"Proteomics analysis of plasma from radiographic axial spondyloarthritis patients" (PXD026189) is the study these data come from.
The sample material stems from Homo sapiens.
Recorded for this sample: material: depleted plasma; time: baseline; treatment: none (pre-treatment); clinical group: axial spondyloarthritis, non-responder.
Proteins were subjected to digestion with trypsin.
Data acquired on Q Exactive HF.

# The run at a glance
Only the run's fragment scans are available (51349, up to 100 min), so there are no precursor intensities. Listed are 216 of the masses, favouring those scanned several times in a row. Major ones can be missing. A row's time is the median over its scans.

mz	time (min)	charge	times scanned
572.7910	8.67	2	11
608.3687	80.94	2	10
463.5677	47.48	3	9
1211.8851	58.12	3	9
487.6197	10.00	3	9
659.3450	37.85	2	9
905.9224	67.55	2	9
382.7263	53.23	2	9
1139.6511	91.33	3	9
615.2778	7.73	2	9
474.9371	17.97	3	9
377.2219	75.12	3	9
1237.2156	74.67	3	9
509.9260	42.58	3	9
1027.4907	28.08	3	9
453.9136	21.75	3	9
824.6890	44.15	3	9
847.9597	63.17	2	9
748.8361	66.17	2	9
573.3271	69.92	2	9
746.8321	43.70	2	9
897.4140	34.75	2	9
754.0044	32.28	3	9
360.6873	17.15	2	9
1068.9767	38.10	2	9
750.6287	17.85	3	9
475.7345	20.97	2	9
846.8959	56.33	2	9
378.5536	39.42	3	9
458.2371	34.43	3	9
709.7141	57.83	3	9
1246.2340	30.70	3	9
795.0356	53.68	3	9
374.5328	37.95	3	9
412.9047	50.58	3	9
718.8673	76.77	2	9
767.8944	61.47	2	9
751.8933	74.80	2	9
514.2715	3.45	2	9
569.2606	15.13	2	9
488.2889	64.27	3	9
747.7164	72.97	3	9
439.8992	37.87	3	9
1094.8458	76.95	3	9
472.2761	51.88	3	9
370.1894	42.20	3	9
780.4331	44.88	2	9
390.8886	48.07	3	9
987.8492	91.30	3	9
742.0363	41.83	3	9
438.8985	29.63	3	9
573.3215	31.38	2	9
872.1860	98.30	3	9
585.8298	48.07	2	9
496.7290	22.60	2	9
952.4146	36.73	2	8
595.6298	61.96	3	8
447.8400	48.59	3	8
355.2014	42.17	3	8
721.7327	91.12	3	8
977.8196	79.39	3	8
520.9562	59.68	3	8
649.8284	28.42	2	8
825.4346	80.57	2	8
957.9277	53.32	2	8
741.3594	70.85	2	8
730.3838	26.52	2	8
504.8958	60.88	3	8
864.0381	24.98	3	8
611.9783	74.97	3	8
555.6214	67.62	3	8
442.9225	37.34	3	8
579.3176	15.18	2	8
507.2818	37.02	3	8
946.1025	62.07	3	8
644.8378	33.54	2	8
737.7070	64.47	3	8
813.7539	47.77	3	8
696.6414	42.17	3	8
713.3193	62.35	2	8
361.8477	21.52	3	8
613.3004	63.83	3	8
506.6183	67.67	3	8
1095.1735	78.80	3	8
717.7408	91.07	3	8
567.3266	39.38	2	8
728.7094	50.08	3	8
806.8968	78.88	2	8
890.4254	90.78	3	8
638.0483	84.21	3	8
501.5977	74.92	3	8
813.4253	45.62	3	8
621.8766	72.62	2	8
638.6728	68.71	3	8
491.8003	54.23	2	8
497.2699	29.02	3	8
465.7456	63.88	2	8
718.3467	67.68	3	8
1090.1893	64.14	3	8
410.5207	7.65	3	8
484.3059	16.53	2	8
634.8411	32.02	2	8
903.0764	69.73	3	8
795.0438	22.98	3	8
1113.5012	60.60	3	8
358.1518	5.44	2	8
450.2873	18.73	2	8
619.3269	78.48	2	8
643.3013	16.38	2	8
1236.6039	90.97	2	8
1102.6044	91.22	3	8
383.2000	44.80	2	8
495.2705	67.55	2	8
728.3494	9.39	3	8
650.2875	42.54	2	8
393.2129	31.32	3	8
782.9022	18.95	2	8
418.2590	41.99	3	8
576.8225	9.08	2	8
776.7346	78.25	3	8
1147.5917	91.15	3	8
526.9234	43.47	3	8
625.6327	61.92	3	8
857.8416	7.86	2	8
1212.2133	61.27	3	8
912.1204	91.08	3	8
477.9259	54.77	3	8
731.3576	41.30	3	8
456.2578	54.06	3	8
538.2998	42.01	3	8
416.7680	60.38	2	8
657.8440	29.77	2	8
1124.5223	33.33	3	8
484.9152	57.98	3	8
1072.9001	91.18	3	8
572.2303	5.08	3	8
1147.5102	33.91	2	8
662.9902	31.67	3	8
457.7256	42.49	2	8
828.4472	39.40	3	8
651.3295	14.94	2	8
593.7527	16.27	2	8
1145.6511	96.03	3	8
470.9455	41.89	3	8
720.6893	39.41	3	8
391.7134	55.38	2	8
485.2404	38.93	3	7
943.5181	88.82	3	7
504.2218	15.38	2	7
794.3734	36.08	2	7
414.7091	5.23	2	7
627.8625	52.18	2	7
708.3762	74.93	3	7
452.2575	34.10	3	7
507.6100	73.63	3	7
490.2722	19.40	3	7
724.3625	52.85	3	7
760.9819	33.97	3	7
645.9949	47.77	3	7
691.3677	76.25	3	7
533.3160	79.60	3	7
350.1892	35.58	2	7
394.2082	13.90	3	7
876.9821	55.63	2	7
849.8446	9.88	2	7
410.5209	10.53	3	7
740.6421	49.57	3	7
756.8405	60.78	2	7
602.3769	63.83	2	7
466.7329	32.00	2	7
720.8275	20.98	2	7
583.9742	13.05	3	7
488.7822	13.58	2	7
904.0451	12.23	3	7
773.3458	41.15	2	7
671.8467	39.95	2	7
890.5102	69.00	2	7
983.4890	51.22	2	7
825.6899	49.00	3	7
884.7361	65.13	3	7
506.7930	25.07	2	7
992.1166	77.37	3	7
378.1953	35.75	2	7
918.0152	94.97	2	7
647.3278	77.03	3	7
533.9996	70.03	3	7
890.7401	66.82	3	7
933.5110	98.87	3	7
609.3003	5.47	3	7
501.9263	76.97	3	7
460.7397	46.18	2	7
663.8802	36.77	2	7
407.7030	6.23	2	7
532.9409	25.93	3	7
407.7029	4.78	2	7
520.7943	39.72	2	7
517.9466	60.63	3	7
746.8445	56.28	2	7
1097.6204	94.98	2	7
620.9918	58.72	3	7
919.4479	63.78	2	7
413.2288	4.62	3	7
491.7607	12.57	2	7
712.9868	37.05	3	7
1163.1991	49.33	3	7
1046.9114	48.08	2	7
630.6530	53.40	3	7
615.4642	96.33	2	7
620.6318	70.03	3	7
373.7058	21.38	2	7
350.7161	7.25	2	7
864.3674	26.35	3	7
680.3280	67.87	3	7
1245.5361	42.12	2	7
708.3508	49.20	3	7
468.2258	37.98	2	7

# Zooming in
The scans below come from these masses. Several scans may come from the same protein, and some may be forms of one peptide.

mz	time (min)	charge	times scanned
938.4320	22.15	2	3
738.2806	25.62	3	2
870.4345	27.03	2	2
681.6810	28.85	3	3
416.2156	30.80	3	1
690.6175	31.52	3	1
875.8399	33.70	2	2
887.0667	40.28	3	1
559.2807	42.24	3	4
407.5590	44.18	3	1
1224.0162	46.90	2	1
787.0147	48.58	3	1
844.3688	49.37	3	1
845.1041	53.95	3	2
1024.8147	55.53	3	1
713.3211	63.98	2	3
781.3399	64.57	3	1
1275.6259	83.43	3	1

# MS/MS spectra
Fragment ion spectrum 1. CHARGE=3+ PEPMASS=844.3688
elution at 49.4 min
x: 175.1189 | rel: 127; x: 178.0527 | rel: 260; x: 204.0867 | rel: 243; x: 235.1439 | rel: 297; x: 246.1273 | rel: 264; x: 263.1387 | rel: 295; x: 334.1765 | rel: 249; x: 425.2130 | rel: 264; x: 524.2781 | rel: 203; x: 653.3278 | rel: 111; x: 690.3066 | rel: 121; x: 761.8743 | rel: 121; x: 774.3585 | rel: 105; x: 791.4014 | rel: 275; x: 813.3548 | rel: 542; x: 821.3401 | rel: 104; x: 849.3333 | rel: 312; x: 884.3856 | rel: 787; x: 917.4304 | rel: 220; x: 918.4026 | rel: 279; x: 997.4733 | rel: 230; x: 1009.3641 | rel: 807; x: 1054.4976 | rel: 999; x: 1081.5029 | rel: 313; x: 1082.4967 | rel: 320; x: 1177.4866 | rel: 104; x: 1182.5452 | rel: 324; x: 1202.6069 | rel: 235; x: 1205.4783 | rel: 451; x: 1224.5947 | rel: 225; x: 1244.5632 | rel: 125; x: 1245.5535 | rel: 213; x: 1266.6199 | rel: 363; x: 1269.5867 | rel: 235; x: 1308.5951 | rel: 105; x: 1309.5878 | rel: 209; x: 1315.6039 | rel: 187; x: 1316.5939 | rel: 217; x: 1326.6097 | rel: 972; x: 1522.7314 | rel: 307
Assignment: GSRC(cam)DC(cam)IC(cam)PVGSQGLAC(cam)EVSYR
Probability correct: 99%
Protein: Complement component C8 beta chain (C8B, P07358)
Annotation: y1 175.12 | y3 425.21 | y4 524.28 | y5 653.33 | y14++ 761.87 | y6 813.35 | a7 821.34 | b7 849.33 | y7 884.39 | y8 997.47 | b8 1009.36 | y9 1054.50 | a10 1177.49 | y10 1182.55 | b10 1205.48 | y11 1269.59 | y12-H2O 1308.60 | y12-NH3 1309.59 | y12 1326.61 | y14 1522.73

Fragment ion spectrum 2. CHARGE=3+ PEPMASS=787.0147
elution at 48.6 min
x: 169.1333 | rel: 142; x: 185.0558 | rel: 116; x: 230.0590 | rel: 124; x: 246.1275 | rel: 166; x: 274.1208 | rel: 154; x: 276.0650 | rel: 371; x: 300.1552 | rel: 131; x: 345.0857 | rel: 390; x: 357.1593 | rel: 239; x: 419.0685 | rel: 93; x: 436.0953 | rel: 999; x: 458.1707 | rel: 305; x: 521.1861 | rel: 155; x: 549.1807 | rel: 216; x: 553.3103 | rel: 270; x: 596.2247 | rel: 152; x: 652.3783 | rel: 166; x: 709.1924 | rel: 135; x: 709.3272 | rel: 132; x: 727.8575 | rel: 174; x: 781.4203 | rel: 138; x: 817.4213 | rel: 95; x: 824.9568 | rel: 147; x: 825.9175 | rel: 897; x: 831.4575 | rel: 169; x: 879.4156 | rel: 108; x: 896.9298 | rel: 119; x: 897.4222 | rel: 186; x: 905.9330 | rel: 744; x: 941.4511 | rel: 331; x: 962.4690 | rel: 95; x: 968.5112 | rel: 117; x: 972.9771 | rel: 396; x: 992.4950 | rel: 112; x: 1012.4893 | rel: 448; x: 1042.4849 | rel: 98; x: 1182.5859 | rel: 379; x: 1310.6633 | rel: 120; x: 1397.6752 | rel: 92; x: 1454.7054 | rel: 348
Assignment: C(cam)DC(cam)IC(cam)PVGSQGLAC(cam)EVSYRK
Probability correct: 99%
Protein: Complement component C8 beta chain (C8B, P07358)
Annotation: int C(cam)I-CO 246.13 | int C(cam)I 274.12 | b2 276.07 | int C(cam)PV 357.16 | b3 436.10 | a4 521.19 | b4 549.18 | y4 553.31 | y5 652.38 | y13++ 727.86 | y6 781.42 | y15++ 825.92 | y16-H2O++ 896.93 | y16-NH3++ 897.42 | y16++ 905.93 | y7 941.45 | y17++ 962.47 | y8 1012.49 | y18++ 1042.48 | y10 1182.59 | y11 1310.66 | y12 1397.68 | y13 1454.71

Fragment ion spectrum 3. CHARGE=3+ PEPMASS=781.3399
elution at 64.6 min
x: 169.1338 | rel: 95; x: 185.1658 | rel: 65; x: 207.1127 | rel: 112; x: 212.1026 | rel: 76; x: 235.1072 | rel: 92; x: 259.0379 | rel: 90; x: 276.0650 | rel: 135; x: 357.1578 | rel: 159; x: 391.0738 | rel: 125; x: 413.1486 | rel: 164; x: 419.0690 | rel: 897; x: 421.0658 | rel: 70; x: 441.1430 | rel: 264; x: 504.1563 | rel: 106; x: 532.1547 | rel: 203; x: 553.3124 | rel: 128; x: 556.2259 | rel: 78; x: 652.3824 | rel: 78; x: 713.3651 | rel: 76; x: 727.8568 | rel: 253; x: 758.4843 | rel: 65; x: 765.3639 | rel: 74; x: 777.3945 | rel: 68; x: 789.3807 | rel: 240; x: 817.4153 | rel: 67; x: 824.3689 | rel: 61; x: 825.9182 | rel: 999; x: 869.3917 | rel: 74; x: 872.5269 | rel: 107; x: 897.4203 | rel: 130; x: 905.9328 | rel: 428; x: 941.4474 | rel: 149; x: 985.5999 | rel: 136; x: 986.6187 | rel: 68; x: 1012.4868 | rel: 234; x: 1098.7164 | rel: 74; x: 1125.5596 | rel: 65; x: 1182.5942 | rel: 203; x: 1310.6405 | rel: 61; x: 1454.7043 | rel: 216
Compared with scan 2, the neutral mass is about 17.02 Da lighter. The peaks in common include that scan's y7, y8, y10, y11, y13, y13++, y15++ and y16++. Shifted by that mass: scan 2's b2 to 259.04, b3 to 419.07, b4 to 532.15.
Assignment: C(pyrocam)DC(cam)IC(cam)PVGSQGLAC(cam)EVSYRK
Probability correct: 75%
Protein: Complement component C8 beta chain (C8B, P07358), if the peptide is right
Annotation: b2 259.04 | int DC(cam) 276.07 | int C(cam)PV 357.16 | a3 391.07 | b3 419.07 | a4 504.16 | b4 532.15 | y4 553.31 | y5 652.38 | y13++ 727.86 | y14++ 777.39 | y15++ 825.92 | y16-NH3++ 897.42 | y16++ 905.93 | y7 941.45 | y8 1012.49 | y9 1125.56 | y10 1182.59 | y11 1310.64 | y13 1454.70

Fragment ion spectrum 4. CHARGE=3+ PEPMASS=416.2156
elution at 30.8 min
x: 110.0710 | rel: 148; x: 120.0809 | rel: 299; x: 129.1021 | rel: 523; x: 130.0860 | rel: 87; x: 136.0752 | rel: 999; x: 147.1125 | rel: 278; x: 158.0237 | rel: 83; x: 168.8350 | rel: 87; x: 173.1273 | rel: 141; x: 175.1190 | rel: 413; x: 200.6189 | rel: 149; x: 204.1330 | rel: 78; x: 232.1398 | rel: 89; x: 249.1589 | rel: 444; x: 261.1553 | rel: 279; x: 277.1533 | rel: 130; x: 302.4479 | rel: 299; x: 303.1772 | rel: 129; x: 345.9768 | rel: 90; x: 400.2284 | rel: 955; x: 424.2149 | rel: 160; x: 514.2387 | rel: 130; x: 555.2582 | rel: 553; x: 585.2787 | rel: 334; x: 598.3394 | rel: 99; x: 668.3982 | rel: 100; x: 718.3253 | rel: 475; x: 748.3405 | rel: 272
Assignment: SFHAAAYVPAGR
Probability correct: 99%
Protein: Multiple epidermal growth factor-like domains protein 8 (MEGF8, Q7Z7M0)
Annotation: imm(H) 110.07 | imm(F) 120.08 | imm(Y) 136.08 | y1 175.12 | y4++ 200.62 | y2 232.14 | y3 303.18 | y4 400.23 | b5 514.24 | b6 585.28 | b7 748.34

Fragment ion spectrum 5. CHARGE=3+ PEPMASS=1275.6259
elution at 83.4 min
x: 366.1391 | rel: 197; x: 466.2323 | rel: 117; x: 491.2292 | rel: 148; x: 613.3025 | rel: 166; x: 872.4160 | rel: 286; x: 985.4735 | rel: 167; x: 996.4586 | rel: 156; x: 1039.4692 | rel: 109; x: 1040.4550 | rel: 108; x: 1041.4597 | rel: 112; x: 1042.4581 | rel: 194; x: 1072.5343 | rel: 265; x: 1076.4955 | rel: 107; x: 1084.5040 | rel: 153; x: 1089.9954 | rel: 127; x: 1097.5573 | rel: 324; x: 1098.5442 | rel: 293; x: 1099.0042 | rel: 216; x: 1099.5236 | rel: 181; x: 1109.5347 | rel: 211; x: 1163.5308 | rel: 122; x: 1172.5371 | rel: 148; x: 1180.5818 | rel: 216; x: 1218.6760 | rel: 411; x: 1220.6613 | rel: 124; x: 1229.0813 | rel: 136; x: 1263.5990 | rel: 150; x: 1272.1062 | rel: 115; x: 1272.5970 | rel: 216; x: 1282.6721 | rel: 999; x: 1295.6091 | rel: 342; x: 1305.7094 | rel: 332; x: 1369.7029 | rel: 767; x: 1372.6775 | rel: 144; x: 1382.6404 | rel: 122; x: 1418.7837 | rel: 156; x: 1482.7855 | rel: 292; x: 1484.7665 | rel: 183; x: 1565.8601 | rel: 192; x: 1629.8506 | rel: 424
Assignment: FATTFYQHLADSKNDNDNIFLSPLSISTAFAM(ox)TK
Probability correct: 90%
Protein: Antithrombin-III (SERPINC1, P01008)
Annotation: y4 466.23 | y5 613.30 | y8 872.42 | b8 996.46 | y10 1072.53 | b19-NH3++ 1090.00 | b9 1109.53 | b10 1180.58 | y12-CH4SO 1218.68 | b22++ 1272.11 | b22++ 13C 1272.60 | y12 1282.67 | b11 1295.61 | y13-CH4SO 1305.71 | y13 1369.70 | b12 1382.64 | y14-CH4SO 1418.78 | y14 1482.79 | y15-CH4SO 1565.86 | y15 1629.85

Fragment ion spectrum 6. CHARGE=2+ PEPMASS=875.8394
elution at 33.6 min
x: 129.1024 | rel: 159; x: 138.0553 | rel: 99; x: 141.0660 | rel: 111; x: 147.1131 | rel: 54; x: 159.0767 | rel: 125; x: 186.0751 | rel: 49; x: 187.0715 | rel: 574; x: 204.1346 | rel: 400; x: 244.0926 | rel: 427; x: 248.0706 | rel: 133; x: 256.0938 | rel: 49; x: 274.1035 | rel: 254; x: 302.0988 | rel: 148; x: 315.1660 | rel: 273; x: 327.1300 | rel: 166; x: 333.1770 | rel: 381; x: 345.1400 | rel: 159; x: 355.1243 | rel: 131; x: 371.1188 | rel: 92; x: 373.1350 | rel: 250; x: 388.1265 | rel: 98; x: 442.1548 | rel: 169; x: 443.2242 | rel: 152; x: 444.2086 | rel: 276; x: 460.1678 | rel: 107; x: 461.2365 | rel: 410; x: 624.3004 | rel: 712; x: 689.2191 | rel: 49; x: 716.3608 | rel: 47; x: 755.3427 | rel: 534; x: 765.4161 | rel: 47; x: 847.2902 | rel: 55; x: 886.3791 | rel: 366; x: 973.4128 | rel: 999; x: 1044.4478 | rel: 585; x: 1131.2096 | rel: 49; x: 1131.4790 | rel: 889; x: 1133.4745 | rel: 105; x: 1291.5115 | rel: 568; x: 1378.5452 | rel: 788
Assignment: ADGESC(cam)SASMMYQEGK
Probability correct: 99%
Protein: Antithrombin-III (SERPINC1, P01008)
Annotation: y1-H2O 129.10 | y1 147.11 | a2 159.08 | b2 187.07 | y2 204.13 | b3 244.09 | int SC(cam) 248.07 | int GES-H2O 256.09 | int GES 274.10 | int DGE 302.10 | y3-H2O 315.17 | y3 333.18 | a4 345.14 | b4-H2O 355.12 | b4 373.14 | b5-H2O 442.15 | y4-H2O 443.22 | y4-NH3 444.21 | b5 460.17 | y4 461.24 | y5 624.30 | b7-H2O 689.22 | y6 755.34 | b9-H2O 847.29 | y7 886.38 | y8 973.41 | y9 1044.45 | y10 1131.48 | y11 1291.51 | y12 1378.55

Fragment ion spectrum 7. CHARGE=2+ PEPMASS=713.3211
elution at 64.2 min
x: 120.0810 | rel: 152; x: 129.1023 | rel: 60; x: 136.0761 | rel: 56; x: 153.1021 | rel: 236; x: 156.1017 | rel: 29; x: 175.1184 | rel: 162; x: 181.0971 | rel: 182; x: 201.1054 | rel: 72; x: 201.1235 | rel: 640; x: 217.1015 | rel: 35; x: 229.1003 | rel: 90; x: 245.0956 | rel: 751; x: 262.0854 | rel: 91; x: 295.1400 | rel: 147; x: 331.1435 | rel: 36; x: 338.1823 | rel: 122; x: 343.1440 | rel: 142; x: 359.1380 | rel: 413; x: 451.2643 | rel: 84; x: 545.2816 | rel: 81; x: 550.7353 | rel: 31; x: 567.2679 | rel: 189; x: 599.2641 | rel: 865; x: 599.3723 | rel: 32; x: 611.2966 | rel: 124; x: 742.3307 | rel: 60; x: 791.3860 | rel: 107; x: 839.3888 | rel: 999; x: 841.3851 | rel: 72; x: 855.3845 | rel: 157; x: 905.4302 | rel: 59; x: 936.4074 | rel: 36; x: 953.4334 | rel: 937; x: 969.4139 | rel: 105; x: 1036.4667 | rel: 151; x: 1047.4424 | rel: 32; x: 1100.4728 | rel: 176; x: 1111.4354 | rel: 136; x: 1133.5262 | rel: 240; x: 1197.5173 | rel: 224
Assignment: DIPM(ox)NPMC(cam)IYR
Probability correct: 99%
Protein: Antithrombin-III (SERPINC1, P01008)
Annotation: imm(Y) 136.08 | y1 175.12 | int PM-CO 201.11 | a2 201.12 | int PM(ox)-CO 217.10 | int PM 229.10 | int PM(ox) 245.10 | int M(ox)N 262.09 | y2 338.18 | int NPM 343.14 | int PM(ox)N 359.14 | y3 451.26 | y8++ 550.74 | y9-CH4SO++ 567.27 | y9++ 599.26 | y4 611.30 | y5 742.33 | y6 839.39 | y7-NH3 936.41 | y7 953.43 | y8-CH4SO 1036.47 | y8 1100.47 | y9-CH4SO 1133.53 | y9 1197.52

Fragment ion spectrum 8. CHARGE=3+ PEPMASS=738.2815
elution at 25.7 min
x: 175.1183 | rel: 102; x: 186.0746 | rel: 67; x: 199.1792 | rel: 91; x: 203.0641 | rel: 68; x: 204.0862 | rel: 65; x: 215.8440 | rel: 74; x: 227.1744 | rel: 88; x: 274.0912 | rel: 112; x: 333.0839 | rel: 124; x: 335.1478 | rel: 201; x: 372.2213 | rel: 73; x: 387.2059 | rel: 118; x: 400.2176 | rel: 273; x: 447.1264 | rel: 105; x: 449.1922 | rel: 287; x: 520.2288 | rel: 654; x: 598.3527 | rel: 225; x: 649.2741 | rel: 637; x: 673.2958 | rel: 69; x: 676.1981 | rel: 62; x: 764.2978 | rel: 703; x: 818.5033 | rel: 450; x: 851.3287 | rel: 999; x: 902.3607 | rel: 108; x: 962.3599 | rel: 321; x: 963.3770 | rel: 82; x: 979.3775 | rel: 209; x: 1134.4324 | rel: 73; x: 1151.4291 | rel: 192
Assignment: LLC(cam)NGDNDC(cam)GDQSDEANC(cam)R
Probability correct: 99%
Protein: Complement component C8 beta chain (C8B, P07358)
Annotation: y1 175.12 | a2 199.18 | int SD 203.06 | b2 227.17 | int DC(cam)G 333.08 | y2 335.15 | b3 387.21 | int C(cam)NGD 447.13 | y3 449.19 | y4 520.23 | y5 649.27 | b6 673.30 | y6 764.30 | y7 851.33 | b8 902.36 | y8-NH3 962.36 | y8 979.38 | y10 1151.43

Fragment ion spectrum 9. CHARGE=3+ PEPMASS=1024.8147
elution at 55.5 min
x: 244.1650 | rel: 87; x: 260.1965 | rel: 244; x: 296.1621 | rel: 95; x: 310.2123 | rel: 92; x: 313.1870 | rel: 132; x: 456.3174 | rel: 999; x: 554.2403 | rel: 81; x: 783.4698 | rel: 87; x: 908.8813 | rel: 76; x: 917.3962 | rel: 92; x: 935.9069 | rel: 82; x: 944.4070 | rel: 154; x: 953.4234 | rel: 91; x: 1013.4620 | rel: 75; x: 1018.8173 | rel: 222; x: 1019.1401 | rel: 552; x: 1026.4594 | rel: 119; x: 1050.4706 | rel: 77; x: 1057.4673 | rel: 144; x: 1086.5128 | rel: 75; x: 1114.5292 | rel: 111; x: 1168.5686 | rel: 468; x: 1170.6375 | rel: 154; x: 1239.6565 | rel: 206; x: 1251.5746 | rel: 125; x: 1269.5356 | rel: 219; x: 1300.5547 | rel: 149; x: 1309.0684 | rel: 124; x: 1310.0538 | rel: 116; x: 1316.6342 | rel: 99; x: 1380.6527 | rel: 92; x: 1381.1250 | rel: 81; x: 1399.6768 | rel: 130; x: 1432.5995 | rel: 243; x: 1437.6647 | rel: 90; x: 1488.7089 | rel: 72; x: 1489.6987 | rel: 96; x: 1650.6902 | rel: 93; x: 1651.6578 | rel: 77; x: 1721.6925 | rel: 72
Assignment: QALEEFQKEVSSC(cam)HC(cam)APC(cam)QGNGVPVLK
Probability correct: 90%
Protein: Complement component C8 beta chain (C8B, P07358)
Annotation: y2 260.20 | b3-NH3 296.16 | int PVL 310.21 | b3 313.19 | y4 456.32 | b5-NH3 554.24 | y8 783.47 | b15-NH3++ 908.88 | b15++ 917.40 | y17++ 935.91 | b16-NH3++ 944.41 | p-H2O+++ 1018.82 | p-NH3+++ 1019.14 | b9-NH3 1086.51 | y12 1239.66 | y22++ 1251.57 | b23-NH3++ 1300.55 | b23++ 1309.07 | y13 1399.68

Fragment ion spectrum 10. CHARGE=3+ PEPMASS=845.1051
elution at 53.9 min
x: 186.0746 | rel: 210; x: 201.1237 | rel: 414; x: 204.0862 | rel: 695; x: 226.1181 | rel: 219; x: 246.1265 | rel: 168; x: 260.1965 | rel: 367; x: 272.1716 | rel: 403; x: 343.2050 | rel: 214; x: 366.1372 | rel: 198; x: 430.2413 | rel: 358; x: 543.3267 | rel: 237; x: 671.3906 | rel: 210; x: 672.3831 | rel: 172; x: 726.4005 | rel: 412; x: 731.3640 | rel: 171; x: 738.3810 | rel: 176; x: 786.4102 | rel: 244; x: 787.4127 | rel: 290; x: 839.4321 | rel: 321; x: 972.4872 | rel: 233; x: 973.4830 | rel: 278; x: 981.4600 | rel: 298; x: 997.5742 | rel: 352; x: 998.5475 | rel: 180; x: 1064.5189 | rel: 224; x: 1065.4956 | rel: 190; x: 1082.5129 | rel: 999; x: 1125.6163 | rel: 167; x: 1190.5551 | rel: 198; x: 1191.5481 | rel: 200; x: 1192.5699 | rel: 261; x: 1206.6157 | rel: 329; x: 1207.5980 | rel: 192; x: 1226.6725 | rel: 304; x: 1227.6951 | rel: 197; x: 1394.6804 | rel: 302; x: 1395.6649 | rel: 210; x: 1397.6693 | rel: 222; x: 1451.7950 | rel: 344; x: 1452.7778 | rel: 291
Assignment: KPYNVESYTPQTQGKYEFILK
Probability correct: 90%
Protein: Complement component C8 beta chain (C8B, P07358)
Annotation: y2 260.20 | y12++ 726.40 | b6 731.36 | p-NH3+++ 839.43 | b8 981.46 | y8 997.57 | b9-H2O 1064.52 | b9-NH3 1065.50 | b9 1082.51 | y9 1125.62 | y10 1226.67 | y12 1451.80

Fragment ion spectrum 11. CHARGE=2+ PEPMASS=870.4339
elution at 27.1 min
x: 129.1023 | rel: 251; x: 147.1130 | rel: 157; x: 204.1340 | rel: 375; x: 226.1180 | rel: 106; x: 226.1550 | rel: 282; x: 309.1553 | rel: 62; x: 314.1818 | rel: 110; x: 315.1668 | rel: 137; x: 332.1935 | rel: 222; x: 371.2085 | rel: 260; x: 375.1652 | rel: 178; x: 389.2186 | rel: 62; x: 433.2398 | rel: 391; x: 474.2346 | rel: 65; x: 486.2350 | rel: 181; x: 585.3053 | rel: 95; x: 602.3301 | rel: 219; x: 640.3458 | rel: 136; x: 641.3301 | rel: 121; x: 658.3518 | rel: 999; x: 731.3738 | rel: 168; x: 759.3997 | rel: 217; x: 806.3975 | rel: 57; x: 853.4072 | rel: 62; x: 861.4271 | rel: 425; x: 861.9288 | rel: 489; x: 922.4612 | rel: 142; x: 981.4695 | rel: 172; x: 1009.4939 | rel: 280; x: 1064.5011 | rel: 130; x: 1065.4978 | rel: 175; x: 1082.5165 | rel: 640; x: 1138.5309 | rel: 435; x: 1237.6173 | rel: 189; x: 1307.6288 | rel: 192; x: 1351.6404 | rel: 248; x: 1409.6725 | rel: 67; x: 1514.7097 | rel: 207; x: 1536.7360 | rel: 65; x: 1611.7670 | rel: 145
Relative to scan 10, this peptide measures about 793.44 Da lighter. Recurring here: that scan's b6, b8 and b9. Shifted by that mass: scan 10's y8 to 204.13 (y2 here), y10 to 433.24 (y4 here), y12 to 658.35 (y6 here).
Assignment: KPYNVESYTPQTQGK
Probability correct: 99%
Protein: Complement component C8 beta chain (C8B, P07358)
Annotation: y1-H2O 129.10 | y1 147.11 | y2 204.13 | int PQ 226.12 | b2 226.16 | y3-H2O 314.18 | y3-NH3 315.17 | y3 332.19 | b3-H2O 371.21 | int PYN 375.17 | b3 389.22 | y4 433.24 | int PYNV 474.23 | b4-NH3 486.24 | b5-NH3 585.31 | b5 602.33 | y6-H2O 640.35 | y6-NH3 641.33 | y6 658.35 | b6 731.37 | y7 759.40 | p-H2O++ 861.43 | p-NH3++ 861.93 | y8 922.46 | b8 981.47 | y9 1009.49 | b9-H2O 1064.50 | b9-NH3 1065.50 | b9 1082.52 | y10 1138.53 | y11 1237.62 | b11 1307.63 | y12 1351.64 | y13 1514.71 | b13 1536.74 | y14 1611.77

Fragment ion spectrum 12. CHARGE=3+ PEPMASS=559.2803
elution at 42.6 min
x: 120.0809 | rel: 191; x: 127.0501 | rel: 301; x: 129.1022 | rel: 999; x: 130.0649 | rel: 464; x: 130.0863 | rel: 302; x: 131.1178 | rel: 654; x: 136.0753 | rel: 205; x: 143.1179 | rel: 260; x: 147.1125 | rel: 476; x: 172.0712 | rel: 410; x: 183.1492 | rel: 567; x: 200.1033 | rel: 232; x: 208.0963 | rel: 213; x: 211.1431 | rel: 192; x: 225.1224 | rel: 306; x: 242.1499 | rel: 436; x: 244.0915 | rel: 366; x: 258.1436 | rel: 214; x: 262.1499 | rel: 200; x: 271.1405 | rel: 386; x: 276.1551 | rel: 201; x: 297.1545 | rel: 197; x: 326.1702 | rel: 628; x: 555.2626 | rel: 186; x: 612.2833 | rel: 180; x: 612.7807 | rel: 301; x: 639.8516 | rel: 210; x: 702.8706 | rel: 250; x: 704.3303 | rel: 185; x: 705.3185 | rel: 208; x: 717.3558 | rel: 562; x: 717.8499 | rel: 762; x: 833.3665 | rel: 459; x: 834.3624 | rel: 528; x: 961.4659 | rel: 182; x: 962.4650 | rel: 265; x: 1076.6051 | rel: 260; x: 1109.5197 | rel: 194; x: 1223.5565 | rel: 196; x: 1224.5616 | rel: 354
Assignment: LQPLDFKENAEQ(deam)SR
Probability correct: 30%
Other candidates: LQPLDFKEN(deam)AEQSR (10%)
Localization is not certain.
Protein: Antithrombin-III (SERPINC1, P01008), if the peptide is right
Annotation (first sequence): imm(F) 120.08 | b2-NH3 225.12 | b2 242.15 | y2 262.15 | int PLD 326.17 | y9++ 555.26 | y10++ 612.78 | y6 705.32 | y12++ 717.85 | y7 834.36 | y8 962.47 | y9 1109.52 | y10 1224.56

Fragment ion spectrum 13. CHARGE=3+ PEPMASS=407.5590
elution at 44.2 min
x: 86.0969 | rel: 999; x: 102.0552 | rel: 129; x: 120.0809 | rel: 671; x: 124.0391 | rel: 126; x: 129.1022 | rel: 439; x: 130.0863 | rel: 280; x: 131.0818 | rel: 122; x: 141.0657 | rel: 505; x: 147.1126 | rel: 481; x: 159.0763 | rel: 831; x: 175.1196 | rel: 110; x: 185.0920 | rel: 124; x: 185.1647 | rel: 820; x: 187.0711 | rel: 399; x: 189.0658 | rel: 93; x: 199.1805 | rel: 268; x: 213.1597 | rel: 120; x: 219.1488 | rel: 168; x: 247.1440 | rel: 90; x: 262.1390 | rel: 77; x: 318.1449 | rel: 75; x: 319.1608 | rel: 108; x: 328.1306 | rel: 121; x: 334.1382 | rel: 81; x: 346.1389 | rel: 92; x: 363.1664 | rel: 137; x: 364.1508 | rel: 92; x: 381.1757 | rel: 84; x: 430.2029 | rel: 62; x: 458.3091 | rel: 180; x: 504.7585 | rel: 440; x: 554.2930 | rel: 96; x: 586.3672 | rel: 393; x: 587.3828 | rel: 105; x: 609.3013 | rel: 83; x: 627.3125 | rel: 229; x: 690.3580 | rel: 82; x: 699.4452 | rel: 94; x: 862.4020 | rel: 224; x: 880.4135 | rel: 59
Assignment: LVSAN(deam)RLFGDK
Probability correct: 90%
Protein: Antithrombin-III (SERPINC1, P01008)
Annotation: imm(L/I) 86.10 | imm(F) 120.08 | y1-H2O 129.10 | y1-NH3 130.09 | int SA-CO 131.08 | int SA-H2O 141.07 | y1 147.11 | int SA 159.08 | a2 185.16 | int AN(deam) 187.07 | b2 213.16 | y2 262.14 | y3 319.16 | int SAN(deam)R 430.20 | y9++ 504.76 | y10++ 554.29

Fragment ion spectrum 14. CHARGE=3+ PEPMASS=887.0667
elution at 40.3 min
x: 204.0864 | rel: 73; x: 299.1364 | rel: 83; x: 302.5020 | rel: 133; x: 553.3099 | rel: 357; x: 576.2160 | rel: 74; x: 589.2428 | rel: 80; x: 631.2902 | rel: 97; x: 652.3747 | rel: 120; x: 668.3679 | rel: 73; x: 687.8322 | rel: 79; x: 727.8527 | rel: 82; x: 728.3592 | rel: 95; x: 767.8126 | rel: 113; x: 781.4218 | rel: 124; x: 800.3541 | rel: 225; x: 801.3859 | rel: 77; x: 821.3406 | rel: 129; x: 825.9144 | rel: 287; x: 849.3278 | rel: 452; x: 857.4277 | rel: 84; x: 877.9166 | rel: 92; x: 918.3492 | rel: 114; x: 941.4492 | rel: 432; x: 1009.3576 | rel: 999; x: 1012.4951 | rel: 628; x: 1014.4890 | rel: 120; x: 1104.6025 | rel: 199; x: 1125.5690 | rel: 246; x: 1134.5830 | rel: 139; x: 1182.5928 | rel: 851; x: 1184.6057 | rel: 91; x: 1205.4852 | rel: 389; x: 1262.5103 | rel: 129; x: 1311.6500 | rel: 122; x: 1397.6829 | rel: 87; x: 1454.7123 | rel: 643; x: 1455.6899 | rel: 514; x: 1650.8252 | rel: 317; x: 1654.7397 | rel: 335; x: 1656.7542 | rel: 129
Compared with scan 1, the neutral mass is about 128.09 Da heavier. The peaks in common include scan 1's b7, b8 and b10. Shifted by that mass: that scan's y3 to 553.31 (y4 here), y4 to 652.37 (y5 here), y5 to 781.42 (y6 here), y6 to 941.45 (y7 here), y7 to 1012.50 (y8 here).
Assignment: GSRC(cam)DC(cam)IC(cam)PVGSQGLAC(cam)EVSYRK
Probability correct: 99%
Protein: Complement component C8 beta chain (C8B, P07358)
Annotation: y4 553.31 | b5 576.22 | y5 652.37 | y13++ 727.85 | y13++ 13C 728.36 | b14++ 767.81 | y6 781.42 | a7 821.34 | y15++ 825.91 | b7 849.33 | y7 941.45 | b8 1009.36 | y8 1012.50 | y9 1125.57 | y10 1182.59 | b10 1205.49 | b11 1262.51 | y12 1397.68 | y13 1454.71 | y15 1650.83

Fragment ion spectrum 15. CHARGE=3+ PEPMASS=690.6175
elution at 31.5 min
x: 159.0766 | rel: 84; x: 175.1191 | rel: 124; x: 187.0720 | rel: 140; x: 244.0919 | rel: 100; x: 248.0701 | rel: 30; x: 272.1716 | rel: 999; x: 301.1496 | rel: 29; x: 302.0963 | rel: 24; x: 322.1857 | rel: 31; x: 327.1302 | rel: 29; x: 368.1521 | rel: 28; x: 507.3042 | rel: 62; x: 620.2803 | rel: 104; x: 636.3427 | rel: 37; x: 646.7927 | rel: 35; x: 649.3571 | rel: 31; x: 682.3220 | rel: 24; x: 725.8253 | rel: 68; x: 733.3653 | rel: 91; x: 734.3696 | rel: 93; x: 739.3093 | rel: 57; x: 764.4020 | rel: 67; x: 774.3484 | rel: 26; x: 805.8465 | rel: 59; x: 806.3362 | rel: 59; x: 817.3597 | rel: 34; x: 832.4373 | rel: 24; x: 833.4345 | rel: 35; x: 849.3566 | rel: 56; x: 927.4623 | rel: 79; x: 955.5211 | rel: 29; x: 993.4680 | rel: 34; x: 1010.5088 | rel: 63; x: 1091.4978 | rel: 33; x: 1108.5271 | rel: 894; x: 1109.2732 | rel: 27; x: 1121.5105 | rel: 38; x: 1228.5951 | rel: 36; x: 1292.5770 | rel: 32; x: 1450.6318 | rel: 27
Against scan 6, this peptide measures about 319.17 Da heavier. Recurring here: that scan's b2 and b3. Moved by the same mass: that scan's y8 to 1292.58 (y10 here), y10 to 1450.63 (y12 here).
Assignment: ADGESC(cam)SASMM(ox)YQEGKFR
Probability correct: 60%
Other candidates: ADGESC(cam)SASM(ox)MYQEGKFR (40%)
Localization is not certain.
Protein: Antithrombin-III (SERPINC1, P01008)
Annotation (first sequence): a2 159.08 | y1 175.12 | b2 187.07 | b3 244.09 | int DGE 302.10 | y2 322.19 | y4 507.30 | y5 636.34 | y10++ 646.79 | y12++ 725.83 | y6 764.40 | y13++ 805.85 | y14-CH4SO++ 817.36 | y14++ 849.36 | y7 927.46 | y8-CH4SO 1010.51 | y10 1292.58 | y12 1450.63

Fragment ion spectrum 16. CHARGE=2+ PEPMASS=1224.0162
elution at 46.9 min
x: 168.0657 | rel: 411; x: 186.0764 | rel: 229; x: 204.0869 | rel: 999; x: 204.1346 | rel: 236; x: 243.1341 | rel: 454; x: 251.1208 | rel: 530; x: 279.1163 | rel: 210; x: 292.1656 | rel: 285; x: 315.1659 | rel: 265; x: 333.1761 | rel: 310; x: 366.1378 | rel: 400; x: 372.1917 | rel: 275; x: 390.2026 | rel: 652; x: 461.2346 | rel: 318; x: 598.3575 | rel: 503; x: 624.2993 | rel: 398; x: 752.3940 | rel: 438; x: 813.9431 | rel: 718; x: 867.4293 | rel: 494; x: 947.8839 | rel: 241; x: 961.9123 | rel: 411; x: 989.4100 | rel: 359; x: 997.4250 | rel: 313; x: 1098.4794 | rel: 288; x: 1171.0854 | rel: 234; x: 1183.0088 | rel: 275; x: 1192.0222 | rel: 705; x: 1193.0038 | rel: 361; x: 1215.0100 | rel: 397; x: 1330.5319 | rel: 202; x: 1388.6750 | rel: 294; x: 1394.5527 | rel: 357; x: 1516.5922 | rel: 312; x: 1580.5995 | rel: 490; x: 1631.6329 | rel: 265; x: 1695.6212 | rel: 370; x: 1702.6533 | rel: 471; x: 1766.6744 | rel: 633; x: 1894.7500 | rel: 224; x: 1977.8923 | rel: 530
Against scan 6, this peptide measures about 696.35 Da heavier. Shared peaks include that scan's y2, y3, y4 and y5.
Assignment: ELFYKADGESC(cam)SASMM(ox)YQEGK
Probability correct: 75%
Other candidates: ELFYKADGESC(cam)SASM(ox)MYQEGK (25%)
Localization is not certain.
Protein: Antithrombin-III (SERPINC1, P01008)
Annotation (first sequence): y2 204.13 | b2 243.13 | int YK 292.17 | y3-H2O 315.17 | y3 333.18 | b3-H2O 372.19 | b3 390.20 | y4 461.23 | y5 624.30 | b6 752.39 | b7 867.43 | y17++ 947.88 | y8 989.41 | p-CH4SO++ 1192.02 | p-H2O++ 1215.01 | y12 1394.55 | y14 1580.60 | y15-CH4SO 1631.63 | y15 1695.62 | y16 1766.67 | y17 1894.75

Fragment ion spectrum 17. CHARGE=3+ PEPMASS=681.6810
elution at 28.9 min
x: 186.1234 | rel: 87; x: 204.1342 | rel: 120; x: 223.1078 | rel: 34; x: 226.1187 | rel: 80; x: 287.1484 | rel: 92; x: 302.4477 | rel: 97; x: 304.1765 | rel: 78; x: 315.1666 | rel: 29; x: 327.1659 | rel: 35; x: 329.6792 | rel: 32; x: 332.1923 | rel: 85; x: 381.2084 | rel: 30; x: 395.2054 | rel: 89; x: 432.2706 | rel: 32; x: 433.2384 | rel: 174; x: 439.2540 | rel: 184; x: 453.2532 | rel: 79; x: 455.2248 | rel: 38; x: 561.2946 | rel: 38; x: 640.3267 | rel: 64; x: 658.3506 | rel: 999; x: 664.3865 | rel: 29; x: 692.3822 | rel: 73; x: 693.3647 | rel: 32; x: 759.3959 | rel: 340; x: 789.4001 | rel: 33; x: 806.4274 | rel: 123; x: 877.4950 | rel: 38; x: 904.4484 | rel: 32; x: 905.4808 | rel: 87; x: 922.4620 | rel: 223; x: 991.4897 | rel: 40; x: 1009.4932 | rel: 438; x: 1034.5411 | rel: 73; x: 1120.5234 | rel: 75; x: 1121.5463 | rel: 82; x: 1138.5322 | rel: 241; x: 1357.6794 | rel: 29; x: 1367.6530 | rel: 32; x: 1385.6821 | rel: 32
Compared with scan 11, this peptide measures about 303.17 Da heavier. The peaks in common include that scan's y2, y3, y4, y6, y7, y8, y9 and y10. Shifted by that mass: that scan's b3 to 692.38 (b5 here), b6 to 1034.54 (b8 here), b9 to 1385.68 (b11 here).
Assignment: FRKPYNVESYTPQTQGK
Probability correct: 99%
Protein: Complement component C8 beta chain (C8B, P07358)
Annotation: y2-H2O 186.12 | y2 204.13 | int PQ 226.12 | b2-NH3 287.15 | b2 304.18 | y3-NH3 315.17 | int TPQ 327.17 | y6++ 329.68 | y3 332.19 | b6-NH3++ 395.21 | b3 432.27 | y4 433.24 | b7++ 453.25 | int PQTQ 455.22 | y5 561.29 | y6 658.35 | b5 692.38 | y7 759.40 | b6-NH3 789.40 | b6 806.43 | y8-H2O 904.45 | y8 922.46 | y9-H2O 991.49 | y9 1009.49 | b8 1034.54 | y10-H2O 1120.52 | y10 1138.53 | a11 1357.68 | b11 1385.68

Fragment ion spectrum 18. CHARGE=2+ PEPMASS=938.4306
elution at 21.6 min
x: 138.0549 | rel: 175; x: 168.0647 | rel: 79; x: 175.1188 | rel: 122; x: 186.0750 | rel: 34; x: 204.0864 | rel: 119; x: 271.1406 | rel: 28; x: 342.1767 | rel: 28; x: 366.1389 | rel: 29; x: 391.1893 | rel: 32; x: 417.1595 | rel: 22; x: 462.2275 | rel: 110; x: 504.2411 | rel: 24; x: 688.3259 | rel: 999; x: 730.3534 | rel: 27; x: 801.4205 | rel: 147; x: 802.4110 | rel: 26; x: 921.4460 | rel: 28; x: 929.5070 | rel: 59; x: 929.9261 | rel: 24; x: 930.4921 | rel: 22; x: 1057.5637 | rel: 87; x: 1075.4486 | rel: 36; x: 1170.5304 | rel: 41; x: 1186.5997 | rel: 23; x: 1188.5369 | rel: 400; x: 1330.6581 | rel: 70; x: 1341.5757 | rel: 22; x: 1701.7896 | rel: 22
Assignment: ATEDEGSEQKIPEATN(deam)R
Probability correct: 98%
Protein: Antithrombin-III (SERPINC1, P01008)
Annotation: y1 175.12 | y3 391.19 | b4 417.16 | y4 462.23 | y6 688.33 | y13++ 730.35 | y7 801.42 | y8 929.51 | p-NH3++ 929.93 | y9 1057.56 | b10 1075.45 | b11-H2O 1170.53 | y10 1186.60 | b11 1188.54 | y12 1330.66

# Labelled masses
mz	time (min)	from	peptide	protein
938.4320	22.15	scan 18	ATEDEGSEQKIPEATN(deam)R	SERPINC1
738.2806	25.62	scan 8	LLC(cam)NGDNDC(cam)GDQSDEANC(cam)R	C8B
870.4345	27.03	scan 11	KPYNVESYTPQTQGK	C8B
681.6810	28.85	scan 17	FRKPYNVESYTPQTQGK	C8B
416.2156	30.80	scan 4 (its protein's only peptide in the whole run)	SFHAAAYVPAGR	MEGF8 (rests on one peptide)
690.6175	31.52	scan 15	ADGESC(cam)SASMM(ox)YQEGKFR (site uncertain)	SERPINC1
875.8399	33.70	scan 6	ADGESC(cam)SASMMYQEGK	SERPINC1
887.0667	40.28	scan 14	GSRC(cam)DC(cam)IC(cam)PVGSQGLAC(cam)EVSYRK	C8B
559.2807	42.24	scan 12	LQPLDFKENAEQ(deam)SR (only a guess)	SERPINC1, if the peptide is right
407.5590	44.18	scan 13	LVSAN(deam)RLFGDK	SERPINC1
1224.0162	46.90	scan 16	ELFYKADGESC(cam)SASMM(ox)YQEGK (site uncertain)	SERPINC1
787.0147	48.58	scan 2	C(cam)DC(cam)IC(cam)PVGSQGLAC(cam)EVSYRK	C8B
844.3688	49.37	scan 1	GSRC(cam)DC(cam)IC(cam)PVGSQGLAC(cam)EVSYR	C8B
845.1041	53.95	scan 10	KPYNVESYTPQTQGKYEFILK	C8B
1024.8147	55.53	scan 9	QALEEFQKEVSSC(cam)HC(cam)APC(cam)QGNGVPVLK	C8B
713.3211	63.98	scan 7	DIPM(ox)NPMC(cam)IYR	SERPINC1
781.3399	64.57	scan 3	C(pyrocam)DC(cam)IC(cam)PVGSQGLAC(cam)EVSYRK (uncertain)	C8B, if the peptide is right
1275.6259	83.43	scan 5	FATTFYQHLADSKNDNDNIFLSPLSISTAFAM(ox)TK	SERPINC1

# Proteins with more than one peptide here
- Scans 1, 2, 8, 9, 10, 11, 14 and 17: 8 peptides of Complement component C8 beta chain (C8B, P07358). These scans cover residues 138-156, 210-232 and 491-540 of its 591 residues. Scan 3 may belong here too.
- Scans 5, 6, 7, 13, 15, 16 and 18: 7 peptides of Antithrombin-III (SERPINC1, P01008). These scans cover residues 46-56, 62-78, 90-123, 172-182 and 269-291 of its 464 residues. Scan 12 may belong here too.